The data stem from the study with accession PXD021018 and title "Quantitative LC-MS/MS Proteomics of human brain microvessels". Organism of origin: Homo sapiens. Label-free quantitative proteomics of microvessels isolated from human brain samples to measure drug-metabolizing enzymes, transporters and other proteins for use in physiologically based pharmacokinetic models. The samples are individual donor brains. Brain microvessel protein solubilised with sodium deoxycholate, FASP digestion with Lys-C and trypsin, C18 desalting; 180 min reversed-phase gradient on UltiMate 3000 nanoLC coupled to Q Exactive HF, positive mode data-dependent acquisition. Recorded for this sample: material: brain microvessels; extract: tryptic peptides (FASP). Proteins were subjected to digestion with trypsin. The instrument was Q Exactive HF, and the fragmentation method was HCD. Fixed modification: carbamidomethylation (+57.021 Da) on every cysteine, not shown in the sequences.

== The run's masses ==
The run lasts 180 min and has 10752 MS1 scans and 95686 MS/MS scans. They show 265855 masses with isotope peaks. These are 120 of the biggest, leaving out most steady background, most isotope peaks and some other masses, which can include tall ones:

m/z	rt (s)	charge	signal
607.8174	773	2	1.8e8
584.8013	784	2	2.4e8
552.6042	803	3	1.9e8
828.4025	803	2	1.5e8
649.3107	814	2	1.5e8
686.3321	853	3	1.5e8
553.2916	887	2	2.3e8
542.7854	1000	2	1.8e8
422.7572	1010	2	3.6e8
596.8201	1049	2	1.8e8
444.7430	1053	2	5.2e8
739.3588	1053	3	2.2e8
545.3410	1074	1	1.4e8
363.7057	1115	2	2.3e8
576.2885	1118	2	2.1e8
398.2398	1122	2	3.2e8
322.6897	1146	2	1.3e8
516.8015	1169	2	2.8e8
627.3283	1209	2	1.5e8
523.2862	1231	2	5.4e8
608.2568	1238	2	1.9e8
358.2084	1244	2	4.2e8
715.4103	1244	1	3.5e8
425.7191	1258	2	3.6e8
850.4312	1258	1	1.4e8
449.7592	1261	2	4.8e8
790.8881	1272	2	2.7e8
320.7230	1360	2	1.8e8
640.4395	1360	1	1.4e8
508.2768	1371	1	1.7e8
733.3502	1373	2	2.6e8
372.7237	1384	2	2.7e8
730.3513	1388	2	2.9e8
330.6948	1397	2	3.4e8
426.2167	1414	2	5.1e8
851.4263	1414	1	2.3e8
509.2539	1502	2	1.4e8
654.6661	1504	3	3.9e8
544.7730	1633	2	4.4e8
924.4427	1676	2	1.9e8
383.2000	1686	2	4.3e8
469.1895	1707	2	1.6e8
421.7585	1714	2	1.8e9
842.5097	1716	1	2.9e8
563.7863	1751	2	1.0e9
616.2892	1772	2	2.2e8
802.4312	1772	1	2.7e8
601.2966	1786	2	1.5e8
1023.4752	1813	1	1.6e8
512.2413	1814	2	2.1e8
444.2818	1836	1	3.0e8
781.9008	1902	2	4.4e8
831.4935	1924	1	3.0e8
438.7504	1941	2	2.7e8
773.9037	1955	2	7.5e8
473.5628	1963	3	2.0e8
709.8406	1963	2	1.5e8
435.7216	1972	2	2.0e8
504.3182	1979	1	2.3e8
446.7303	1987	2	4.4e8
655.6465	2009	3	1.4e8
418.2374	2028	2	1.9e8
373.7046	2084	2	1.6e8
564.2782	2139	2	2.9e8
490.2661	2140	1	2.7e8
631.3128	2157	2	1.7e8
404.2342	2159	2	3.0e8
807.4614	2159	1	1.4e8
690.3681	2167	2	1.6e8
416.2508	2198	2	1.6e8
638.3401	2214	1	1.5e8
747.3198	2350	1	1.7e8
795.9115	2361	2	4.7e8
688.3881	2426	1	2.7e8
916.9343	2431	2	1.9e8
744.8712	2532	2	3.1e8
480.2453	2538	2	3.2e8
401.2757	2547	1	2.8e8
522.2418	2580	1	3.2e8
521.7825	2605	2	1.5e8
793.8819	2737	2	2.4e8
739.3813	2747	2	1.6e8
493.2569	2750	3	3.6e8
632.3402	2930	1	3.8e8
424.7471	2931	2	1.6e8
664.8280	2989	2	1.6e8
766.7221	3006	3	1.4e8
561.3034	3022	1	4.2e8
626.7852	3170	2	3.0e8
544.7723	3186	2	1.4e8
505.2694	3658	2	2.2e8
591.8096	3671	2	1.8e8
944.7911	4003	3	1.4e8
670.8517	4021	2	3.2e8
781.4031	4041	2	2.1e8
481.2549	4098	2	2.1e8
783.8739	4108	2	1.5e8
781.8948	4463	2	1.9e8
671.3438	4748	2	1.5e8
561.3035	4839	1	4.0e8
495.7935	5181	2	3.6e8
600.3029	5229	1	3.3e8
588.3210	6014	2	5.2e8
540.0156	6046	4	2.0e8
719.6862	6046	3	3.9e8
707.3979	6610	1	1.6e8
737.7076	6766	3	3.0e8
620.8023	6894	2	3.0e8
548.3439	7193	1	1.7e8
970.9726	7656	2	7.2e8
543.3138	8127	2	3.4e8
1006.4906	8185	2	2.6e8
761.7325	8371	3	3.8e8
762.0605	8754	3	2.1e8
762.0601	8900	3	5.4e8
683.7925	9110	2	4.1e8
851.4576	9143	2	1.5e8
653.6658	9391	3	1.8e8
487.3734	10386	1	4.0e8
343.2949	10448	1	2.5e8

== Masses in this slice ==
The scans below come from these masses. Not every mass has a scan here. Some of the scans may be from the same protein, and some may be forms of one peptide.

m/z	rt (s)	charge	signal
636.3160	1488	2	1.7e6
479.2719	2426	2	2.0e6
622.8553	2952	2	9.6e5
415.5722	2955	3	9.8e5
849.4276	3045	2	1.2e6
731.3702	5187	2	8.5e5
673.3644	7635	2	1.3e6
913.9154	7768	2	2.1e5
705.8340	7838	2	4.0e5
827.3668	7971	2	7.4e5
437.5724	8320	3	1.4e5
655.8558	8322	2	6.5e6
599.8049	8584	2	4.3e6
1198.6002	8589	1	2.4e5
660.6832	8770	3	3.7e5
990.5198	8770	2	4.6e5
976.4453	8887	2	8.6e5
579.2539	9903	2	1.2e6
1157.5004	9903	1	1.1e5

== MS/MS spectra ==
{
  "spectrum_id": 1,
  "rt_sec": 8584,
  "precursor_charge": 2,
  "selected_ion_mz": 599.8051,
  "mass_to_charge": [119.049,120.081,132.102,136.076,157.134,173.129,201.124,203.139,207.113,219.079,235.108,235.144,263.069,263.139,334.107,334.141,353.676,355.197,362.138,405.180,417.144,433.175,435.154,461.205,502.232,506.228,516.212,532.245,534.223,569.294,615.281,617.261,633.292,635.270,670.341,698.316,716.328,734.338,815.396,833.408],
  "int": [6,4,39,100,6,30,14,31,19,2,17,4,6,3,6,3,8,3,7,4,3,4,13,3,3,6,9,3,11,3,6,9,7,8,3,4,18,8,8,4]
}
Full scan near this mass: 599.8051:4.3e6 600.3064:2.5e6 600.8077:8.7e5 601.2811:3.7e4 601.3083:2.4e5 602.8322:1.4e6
Fragment assignments:
136.076: imm(Y)
132.102: y1
203.139: y2
173.129: a2
207.113: int(YA-28)
716.328: b7-18
235.108: int(YA)
201.124: b2
435.154: int(TAM(ox)D)
617.261: b6-18
815.396: b8-18
734.338: b7
635.270: b6
362.138: int(M(ox)DV)
263.069: int(M(ox)D)
334.107: int(AM(ox)D)
433.175: int(AM(ox)DV)
235.144: int(VY-28)
833.408: b8
263.139: int(VY)
355.197: b4-18
502.232: b5-18
461.205: int(M(ox)DVV)
670.341: b7-64
219.079: int(AM(ox))
Sequence: TVTAM(ox)DVVYAL
Match probability: 99%
Competing matches: nothing close
From: Histone H4 (H4C1, P62805)

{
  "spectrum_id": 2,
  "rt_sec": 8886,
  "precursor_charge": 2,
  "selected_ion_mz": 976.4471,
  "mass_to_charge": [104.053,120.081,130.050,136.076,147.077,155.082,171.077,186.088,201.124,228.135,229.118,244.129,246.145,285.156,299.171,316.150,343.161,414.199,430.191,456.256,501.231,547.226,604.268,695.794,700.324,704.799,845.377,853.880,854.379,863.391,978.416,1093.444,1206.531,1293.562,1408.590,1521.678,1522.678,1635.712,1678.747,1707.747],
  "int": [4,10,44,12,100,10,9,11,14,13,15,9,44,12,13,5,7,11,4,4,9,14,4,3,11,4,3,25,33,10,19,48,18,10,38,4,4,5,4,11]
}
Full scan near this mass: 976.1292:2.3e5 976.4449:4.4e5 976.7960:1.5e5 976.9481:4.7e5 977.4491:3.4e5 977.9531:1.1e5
Fragment assignments:
147.077: y1
1093.444: b9
130.050: y1-17
246.145: y2
1408.590: b12
854.379: b15(2+)+i
853.880: b15(2+)
978.416: b8
1206.531: b10
229.118: y2-17
547.226: b9(2+)
201.124: int(LS)
299.171: y3-18
228.135: y2-18
136.076: imm(Y)
285.156: int(NAV)
186.088: int(NA)
414.199: y4-17
700.324: b6
1293.562: b11
863.391: b7
343.161: int(DLN)
316.150: int(DLS)
1635.712: b14
430.191: int(SDLN)
704.799: b12(2+)
1522.678: b13+i
456.256: b4
1521.678: b13
695.794: b12-18(2+)
845.377: b7-18
Sequence: DALRDEYDDLSDLNAVQ
Match probability: 99%
Competing matches: nothing close
From: Membrane-associated progesterone receptor component 2 (PGRMC2, O15173)

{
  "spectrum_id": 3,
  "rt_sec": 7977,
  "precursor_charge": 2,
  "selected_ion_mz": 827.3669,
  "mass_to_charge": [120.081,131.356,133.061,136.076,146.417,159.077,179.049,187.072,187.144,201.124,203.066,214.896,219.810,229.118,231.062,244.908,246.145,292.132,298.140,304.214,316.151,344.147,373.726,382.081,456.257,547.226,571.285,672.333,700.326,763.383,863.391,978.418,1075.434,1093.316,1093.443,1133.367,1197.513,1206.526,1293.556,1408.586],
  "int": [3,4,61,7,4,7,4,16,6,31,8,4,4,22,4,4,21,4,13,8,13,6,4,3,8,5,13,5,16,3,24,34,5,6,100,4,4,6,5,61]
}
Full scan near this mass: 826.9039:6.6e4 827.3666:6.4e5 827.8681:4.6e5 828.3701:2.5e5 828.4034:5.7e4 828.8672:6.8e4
Compared with scan 2, the neutral mass is about 298.16 Da lighter. Recurring here: scan 2's b6, b7, b8, b9, b9(2+), b10, b11 and b12.
Fragment assignments:
1093.443: b9
1408.586: b12
133.061: y1
978.418: b8
201.124: int(LS)
863.391: b7
229.118: y2-17
246.145: y2
700.326: b6
187.072: b2
316.151: int(DLS)
571.285: b5
298.140: int(DLS-18)
203.066: int(SD)
456.257: b4
136.076: imm(Y)
159.077: a2
344.147: y3-17
1206.526: b10
547.226: b9(2+)
1293.556: b11
672.333: a6
1075.434: b9-18
231.062: int(DD)
Sequence: DALRDEYDDLSDLN
Match probability: 99%
Competing matches: nothing close
From: Membrane-associated progesterone receptor component 2 (PGRMC2, O15173)

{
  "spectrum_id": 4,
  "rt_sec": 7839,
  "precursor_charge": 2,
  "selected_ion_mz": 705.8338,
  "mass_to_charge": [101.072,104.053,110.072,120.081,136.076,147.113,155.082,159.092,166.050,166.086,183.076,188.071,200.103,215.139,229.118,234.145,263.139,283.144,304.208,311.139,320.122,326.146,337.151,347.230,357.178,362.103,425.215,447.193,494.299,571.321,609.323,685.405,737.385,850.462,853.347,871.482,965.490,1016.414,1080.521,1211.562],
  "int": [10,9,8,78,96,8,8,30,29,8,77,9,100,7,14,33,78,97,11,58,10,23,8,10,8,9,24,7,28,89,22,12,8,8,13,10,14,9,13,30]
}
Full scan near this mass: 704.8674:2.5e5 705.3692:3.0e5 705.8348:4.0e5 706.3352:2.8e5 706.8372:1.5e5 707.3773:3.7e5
Fragment assignments:
200.103: b2
120.081: imm(F)
183.076: b2-17
234.145: y2
1211.562: y10
494.299: y4
609.323: y5
965.490: y8
1080.521: y9
101.072: imm(Q)
347.230: y3
104.053: imm(M)
362.103: int(MDD)
850.462: y7
357.178: int(DLQ)
147.113: y1
737.385: y6
Sequence: AQMDDLQDFLSK
Match probability: 99%
Competing matches: nothing close
From: Inter-alpha-trypsin inhibitor heavy chain H2 (ITIH2, P19823)

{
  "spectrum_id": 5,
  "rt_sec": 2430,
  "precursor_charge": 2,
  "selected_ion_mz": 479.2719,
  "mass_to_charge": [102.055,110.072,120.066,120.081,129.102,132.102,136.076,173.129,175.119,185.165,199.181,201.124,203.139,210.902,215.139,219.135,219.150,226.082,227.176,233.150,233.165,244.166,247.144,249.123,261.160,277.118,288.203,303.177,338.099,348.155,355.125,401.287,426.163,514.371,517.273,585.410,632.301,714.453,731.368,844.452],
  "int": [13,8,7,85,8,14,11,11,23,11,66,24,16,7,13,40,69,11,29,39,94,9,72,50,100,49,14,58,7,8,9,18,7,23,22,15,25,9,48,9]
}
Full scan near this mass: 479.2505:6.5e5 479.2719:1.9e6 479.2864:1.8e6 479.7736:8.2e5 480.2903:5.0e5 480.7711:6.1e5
Fragment assignments:
199.181: a2
303.177: y2
731.368: y6
227.176: b2
632.301: y5
175.119: y1
517.273: y4
844.452: y7
Sequence: LLVDVDQR
Match probability: 98%
Competing matches: nothing close
From: Serine/threonine-protein kinase DCLK1 (DCLK1, O15075)
Probable second peptide in the scan: ENEALLLR, charge 2, m/z 479.27; its peaks: y2 288.203, y3 401.287, y4 514.371, y5 585.410, y6 714.453

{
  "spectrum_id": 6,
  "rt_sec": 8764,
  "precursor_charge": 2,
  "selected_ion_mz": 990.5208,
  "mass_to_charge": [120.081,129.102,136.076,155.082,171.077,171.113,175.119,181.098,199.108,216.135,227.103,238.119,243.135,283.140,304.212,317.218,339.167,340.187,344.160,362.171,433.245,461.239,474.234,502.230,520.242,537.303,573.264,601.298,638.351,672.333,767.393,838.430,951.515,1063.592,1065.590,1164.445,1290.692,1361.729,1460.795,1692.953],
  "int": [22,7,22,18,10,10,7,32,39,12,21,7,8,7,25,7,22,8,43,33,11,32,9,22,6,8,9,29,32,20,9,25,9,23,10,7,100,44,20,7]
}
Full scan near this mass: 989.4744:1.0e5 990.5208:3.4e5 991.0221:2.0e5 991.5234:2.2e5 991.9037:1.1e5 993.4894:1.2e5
Fragment assignments:
1290.692: y12
1361.729: y13
344.160: int(PTY-18)
199.108: int(TP)
362.171: int(PTY)
638.351: y6
181.098: int(TP-18)
461.239: int(PTYV)
601.298: b6-18
838.430: y8
339.167: b4-18
502.230: b5-18
136.076: imm(Y)
227.103: int(PE)
1460.795: y14
672.333: b7-18
171.113: int(VA)
951.515: y9
767.393: y7
537.303: y5
340.187: int(PEI)
243.135: int(EI)
317.218: y3
238.119: b3-18
129.102: y1-18
520.242: b5
Sequence: GTPTYVAPEIIAETGYGLK
Match probability: 98%
Competing matches: nothing close
From: Serine/threonine-protein kinase DCLK1 (DCLK1, O15075) (or a close relative)

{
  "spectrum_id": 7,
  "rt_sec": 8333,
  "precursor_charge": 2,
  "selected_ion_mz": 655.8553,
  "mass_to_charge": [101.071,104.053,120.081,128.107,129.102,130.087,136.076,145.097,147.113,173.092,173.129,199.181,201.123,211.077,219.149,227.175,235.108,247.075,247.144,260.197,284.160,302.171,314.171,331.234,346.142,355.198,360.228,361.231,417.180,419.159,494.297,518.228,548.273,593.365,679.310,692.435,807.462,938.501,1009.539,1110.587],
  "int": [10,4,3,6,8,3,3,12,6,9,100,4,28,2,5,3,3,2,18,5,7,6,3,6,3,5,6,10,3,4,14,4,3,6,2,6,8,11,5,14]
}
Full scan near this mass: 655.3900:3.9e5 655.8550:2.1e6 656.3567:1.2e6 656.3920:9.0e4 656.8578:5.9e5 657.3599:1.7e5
Fragment assignments:
173.129: a2
201.123: b2
1110.587: y10
494.297: y4
145.097: int(TA-28)
938.501: y8
173.092: int(TA)
129.102: y1-18
807.462: y7
284.160: b3-18
331.234: y3
593.365: y5
692.435: y6
147.113: y1
302.171: b3
1009.539: y9
260.197: y2
355.198: b4-18
104.053: imm(M)
419.159: int(TAMD)
136.076: imm(Y)
346.142: int(MDV)
235.108: int(YA)
130.087: y1-17
417.180: int(AMDV)
314.171: int(DVV)
247.075: int(MD)
Sequence: TVTAMDVVYALK
Match probability: 99%
Competing matches: nothing close
From: Histone H4 (H4C1, P62805)

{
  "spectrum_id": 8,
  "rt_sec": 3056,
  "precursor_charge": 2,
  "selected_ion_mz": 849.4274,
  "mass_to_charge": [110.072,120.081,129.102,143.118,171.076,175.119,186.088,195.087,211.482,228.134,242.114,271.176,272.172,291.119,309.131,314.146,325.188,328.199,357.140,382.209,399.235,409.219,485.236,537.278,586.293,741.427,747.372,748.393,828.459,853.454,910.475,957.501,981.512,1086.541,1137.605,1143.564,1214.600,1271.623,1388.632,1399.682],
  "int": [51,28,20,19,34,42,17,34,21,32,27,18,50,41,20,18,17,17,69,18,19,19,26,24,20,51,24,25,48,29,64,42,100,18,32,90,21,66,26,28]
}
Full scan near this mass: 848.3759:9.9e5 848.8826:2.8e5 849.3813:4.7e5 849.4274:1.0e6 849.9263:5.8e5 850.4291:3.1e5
Fragment assignments:
1143.564: y11
1271.623: y13
741.427: y7
272.172: y2
828.459: y8
957.501: y9
175.119: y1
228.134: b3
1399.682: y15
537.278: b8-18
1214.600: y12
409.219: b6-18
143.118: a2
1086.541: y10
186.088: int(GAG)
Sequence: GLGAGAGAGEESPATSLPR
Match probability: 99%
Competing matches: nothing close
From: Membrane-associated progesterone receptor component 2 (PGRMC2, O15173)

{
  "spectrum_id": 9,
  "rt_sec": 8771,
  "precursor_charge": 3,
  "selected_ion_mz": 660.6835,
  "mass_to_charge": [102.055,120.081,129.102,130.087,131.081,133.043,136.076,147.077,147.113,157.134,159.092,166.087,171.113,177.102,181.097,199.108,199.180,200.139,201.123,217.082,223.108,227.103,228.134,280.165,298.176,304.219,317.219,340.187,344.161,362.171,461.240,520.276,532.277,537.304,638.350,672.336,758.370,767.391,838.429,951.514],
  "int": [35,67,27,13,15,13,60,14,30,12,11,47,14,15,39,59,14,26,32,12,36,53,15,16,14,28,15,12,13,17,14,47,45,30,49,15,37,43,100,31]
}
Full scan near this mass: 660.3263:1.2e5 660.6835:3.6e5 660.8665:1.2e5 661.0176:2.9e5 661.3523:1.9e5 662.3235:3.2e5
Same neutral mass as scan 6, in a different charge state and at about the same time. Shared peaks include scan 6's y3, y5, y6, y7, y8 and y9.
Fragment assignments:
838.429: y8
136.076: imm(Y)
638.350: y6
520.276: y5-17
532.277: int(PTYVA)
767.391: y7
102.055: imm(E)
951.514: y9
147.113: y1
537.304: y5
129.102: y1-18
362.171: int(PTY)
131.081: a2
672.336: b7-18
228.134: a3
317.219: y3
461.240: int(PTYV)
130.087: y1-17
344.161: int(PTY-18)
340.187: int(PEI)
Sequence: GTPTYVAPEIIAETGYGLK
Match probability: 90%
Competing matches: nothing close
From: Serine/threonine-protein kinase DCLK1 (DCLK1, O15075) (or a close relative)

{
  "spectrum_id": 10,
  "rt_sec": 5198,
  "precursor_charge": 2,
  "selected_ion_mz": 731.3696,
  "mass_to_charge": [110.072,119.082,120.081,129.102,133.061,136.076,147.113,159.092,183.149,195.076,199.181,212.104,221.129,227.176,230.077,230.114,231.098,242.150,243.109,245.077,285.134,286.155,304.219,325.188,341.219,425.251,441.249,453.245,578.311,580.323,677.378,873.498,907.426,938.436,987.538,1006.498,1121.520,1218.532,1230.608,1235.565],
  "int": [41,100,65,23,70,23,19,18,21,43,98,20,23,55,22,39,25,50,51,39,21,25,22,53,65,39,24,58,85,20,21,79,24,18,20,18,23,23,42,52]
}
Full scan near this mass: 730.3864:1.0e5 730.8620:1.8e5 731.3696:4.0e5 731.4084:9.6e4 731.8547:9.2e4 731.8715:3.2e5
Fragment assignments:
199.181: a2
133.061: y1
120.081: imm(F)
341.219: b3
227.176: b2
1235.565: y10
1230.608: b10
907.426: y7
1121.520: y9
1218.532: y10-17
1006.498: y8
Sequence: ILNDVQDRFEVN
Match probability: 99%
Competing matches: nothing close
From: Spliceosome RNA helicase DDX39B (DDX39B, Q13838) (or a close relative)

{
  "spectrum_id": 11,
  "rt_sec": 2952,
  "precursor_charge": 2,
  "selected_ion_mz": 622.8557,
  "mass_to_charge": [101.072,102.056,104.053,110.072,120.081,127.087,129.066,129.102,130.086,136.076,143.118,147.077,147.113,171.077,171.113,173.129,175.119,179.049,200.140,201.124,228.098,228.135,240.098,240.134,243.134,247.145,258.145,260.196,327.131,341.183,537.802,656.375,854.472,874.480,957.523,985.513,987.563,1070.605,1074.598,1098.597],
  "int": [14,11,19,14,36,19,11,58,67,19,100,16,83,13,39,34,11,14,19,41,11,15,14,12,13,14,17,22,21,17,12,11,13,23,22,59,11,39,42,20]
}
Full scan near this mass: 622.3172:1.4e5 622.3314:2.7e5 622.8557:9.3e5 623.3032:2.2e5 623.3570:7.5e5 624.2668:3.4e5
Fragment assignments:
143.118: a2
147.113: y1
130.086: y1-17
985.513: b9
129.102: y1-18
1074.598: y9
201.124: int(LS)
1070.605: a10
171.113: b2
173.129: int(LS-28)
874.480: y7
957.523: a9
260.196: y2
1098.597: b10
104.053: imm(M)
258.145: b3
243.134: int(LE)
854.472: b8
240.134: b3-18
537.802: y9(2+)
987.563: y8
102.056: imm(E)
656.375: b6
Sequence: GLSLERPTMIK
Match probability: 99%
Competing matches: nothing close
From: Phenylalanine--tRNA ligase alpha subunit (FARSA, Q9Y285)

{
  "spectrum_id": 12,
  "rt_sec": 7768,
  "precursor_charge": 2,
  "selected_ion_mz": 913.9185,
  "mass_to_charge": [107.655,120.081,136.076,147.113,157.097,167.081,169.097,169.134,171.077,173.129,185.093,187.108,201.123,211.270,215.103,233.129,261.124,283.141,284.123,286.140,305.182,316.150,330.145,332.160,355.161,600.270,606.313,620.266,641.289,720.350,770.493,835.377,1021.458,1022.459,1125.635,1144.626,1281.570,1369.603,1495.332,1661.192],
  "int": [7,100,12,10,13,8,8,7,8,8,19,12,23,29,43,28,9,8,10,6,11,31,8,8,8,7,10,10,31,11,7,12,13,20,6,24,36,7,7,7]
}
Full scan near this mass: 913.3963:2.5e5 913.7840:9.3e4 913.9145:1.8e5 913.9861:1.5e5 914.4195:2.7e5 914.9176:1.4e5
Fragment assignments:
120.081: imm(F)
215.103: b2
1281.570: y11
641.289: y11(2+)
233.129: int(PY-28)
201.123: y2-17
185.093: int(PS)
157.097: int(PS-28)
1021.458: y9
136.076: imm(Y)
187.108: a2
835.377: y8
305.182: y3
720.350: y7
147.113: y1
606.313: y6
261.124: int(PY)
167.081: int(PS-18)
332.160: int(FPS)
Sequence: VDFPSPYWDNVSDSAK
Match probability: 99%
Competing matches: nothing close
From: Serine/threonine-protein kinase DCLK1 (DCLK1, O15075)

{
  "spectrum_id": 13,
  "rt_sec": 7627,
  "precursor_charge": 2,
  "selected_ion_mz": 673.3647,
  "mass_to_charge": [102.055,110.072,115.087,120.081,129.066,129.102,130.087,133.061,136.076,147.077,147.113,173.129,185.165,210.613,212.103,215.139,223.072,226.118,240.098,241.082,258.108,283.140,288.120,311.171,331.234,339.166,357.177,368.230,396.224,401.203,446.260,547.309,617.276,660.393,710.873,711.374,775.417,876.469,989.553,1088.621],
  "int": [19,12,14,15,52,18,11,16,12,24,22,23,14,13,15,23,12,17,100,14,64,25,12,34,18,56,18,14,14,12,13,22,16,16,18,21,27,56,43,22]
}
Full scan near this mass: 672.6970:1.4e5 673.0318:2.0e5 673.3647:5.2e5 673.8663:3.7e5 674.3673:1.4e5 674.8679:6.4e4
Fragment assignments:
240.098: b2-18
258.108: b2
339.166: b3-18
876.469: y8
989.553: y9
775.417: y7
215.139: int(LT)
1088.621: y10
547.309: y5
147.113: y1
102.055: a1
357.177: b3
129.102: y1-18
331.234: y3
660.393: y6
241.082: b2-17
446.260: y4
401.203: int(ITDA)
288.120: int(TDA)
130.087: y1-17
Sequence: EQVLTDITDAIK
Match probability: 99%
Competing matches: nothing close
From: Serine/threonine-protein kinase DCLK1 (DCLK1, O15075)

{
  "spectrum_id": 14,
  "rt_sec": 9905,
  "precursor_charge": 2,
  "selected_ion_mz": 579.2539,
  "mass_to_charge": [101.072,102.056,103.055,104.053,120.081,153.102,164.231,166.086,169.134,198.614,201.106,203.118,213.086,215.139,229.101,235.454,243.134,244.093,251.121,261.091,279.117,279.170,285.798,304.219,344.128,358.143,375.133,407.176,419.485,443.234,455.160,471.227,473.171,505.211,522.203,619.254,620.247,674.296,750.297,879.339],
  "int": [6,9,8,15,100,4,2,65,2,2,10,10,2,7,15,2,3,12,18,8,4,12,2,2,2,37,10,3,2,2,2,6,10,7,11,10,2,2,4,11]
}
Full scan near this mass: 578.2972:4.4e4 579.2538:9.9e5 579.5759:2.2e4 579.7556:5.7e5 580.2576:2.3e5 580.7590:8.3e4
Fragment assignments:
120.081: imm(F)
166.086: y1
358.143: int(PME)
251.121: a2
104.053: imm(M)
229.101: int(PM)
244.093: int(QD)
279.170: y2
879.339: b7
522.203: b4
619.254: b5
375.133: int(MQD)
201.106: int(PM-28)
473.171: int(DPME)
102.056: imm(E)
261.091: int(ME)
215.139: int(EI-28)
101.072: imm(Q)
471.227: int(PMEI)
279.117: b2
750.297: b6
243.134: int(EI)
407.176: b3
213.086: int(DP)
344.128: int(DPM)
Sequence: FMQDPMEIF
Match probability: 99%
Competing matches: nothing close
From: Spliceosome RNA helicase DDX39B (DDX39B, Q13838)

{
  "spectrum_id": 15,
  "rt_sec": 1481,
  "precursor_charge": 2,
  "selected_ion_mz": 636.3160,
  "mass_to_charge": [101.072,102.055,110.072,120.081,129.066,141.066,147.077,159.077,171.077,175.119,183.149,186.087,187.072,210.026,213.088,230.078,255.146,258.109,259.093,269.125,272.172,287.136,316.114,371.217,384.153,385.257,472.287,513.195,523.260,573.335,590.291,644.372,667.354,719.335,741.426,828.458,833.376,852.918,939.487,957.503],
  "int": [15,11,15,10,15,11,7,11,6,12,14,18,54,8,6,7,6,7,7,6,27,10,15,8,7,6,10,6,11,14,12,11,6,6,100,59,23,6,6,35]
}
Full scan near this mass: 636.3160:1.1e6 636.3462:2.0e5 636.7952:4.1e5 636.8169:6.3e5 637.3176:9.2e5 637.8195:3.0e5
Against scan 8, this peptide measures about 426.22 Da lighter. The peaks in common include that scan's y1, y2, y7, y8 and y9.
Fragment assignments:
741.426: y7
828.458: y8
187.072: int(GE)
957.503: y9
272.172: y2
186.087: b3
101.072: a2
129.066: b2
316.114: int(GEE)
573.335: y5
175.119: y1
102.055: imm(E)
644.372: y6
159.077: int(GE-28)
472.287: y4
371.217: y7(2+)
258.109: int(AGE)
259.093: int(EE)
939.487: y9-18
513.195: b6-18
255.146: y2-17
385.257: y3
Sequence: GAGEESPATSLPR
Match probability: 99%
Competing matches: nothing close
From: Membrane-associated progesterone receptor component 2 (PGRMC2, O15173)

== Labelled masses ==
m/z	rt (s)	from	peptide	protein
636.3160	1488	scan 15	GAGEESPATSLPR	PGRMC2
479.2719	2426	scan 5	LLVDVDQR	DCLK1
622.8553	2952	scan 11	GLSLERPTMIK	FARSA
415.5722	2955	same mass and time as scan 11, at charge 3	GLSLERPTMIK	FARSA
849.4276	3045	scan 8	GLGAGAGAGEESPATSLPR	PGRMC2
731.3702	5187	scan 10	ILNDVQDRFEVN	DDX39B (or a close relative)
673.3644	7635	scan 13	EQVLTDITDAIK	DCLK1
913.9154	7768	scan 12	VDFPSPYWDNVSDSAK	DCLK1
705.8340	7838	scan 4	AQMDDLQDFLSK	ITIH2
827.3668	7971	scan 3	DALRDEYDDLSDLN	PGRMC2
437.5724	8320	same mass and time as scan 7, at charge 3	TVTAMDVVYALK	H4C1
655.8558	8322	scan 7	TVTAMDVVYALK	H4C1
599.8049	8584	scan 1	TVTAM(ox)DVVYAL	H4C1
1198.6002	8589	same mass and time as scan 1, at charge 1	TVTAM(ox)DVVYAL	H4C1
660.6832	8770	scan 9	GTPTYVAPEIIAETGYGLK	DCLK1 (or a close relative)
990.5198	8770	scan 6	GTPTYVAPEIIAETGYGLK	DCLK1 (or a close relative)
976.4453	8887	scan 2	DALRDEYDDLSDLNAVQ	PGRMC2
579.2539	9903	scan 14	FMQDPMEIF	DDX39B
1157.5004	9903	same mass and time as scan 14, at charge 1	FMQDPMEIF	DDX39B

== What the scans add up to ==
- Scans 1 and 7: 2 peptides of Histone H4 (H4C1, P62805). These scans cover residues 81-92 of its 103 residues.
- Scans 2, 3, 8 and 15: 4 peptides of Membrane-associated progesterone receptor component 2 (PGRMC2, O15173). These scans cover residues 79-97 and 163-179 of its 223 residues.
- Scans 5, 6, 9, 12 and 13: 4 peptides of Serine/threonine-protein kinase DCLK1 (DCLK1, O15075). These scans cover residues 214-225, 549-567, 606-621 and 628-635 of its 740 residues. 1 of the peptides could also come from a close relative.
- Scans 10 and 14: 2 peptides of Spliceosome RNA helicase DDX39B (DDX39B, Q13838). These scans cover residues 242-250 and 399-410 of its 428 residues. 1 of the peptides could also come from a close relative.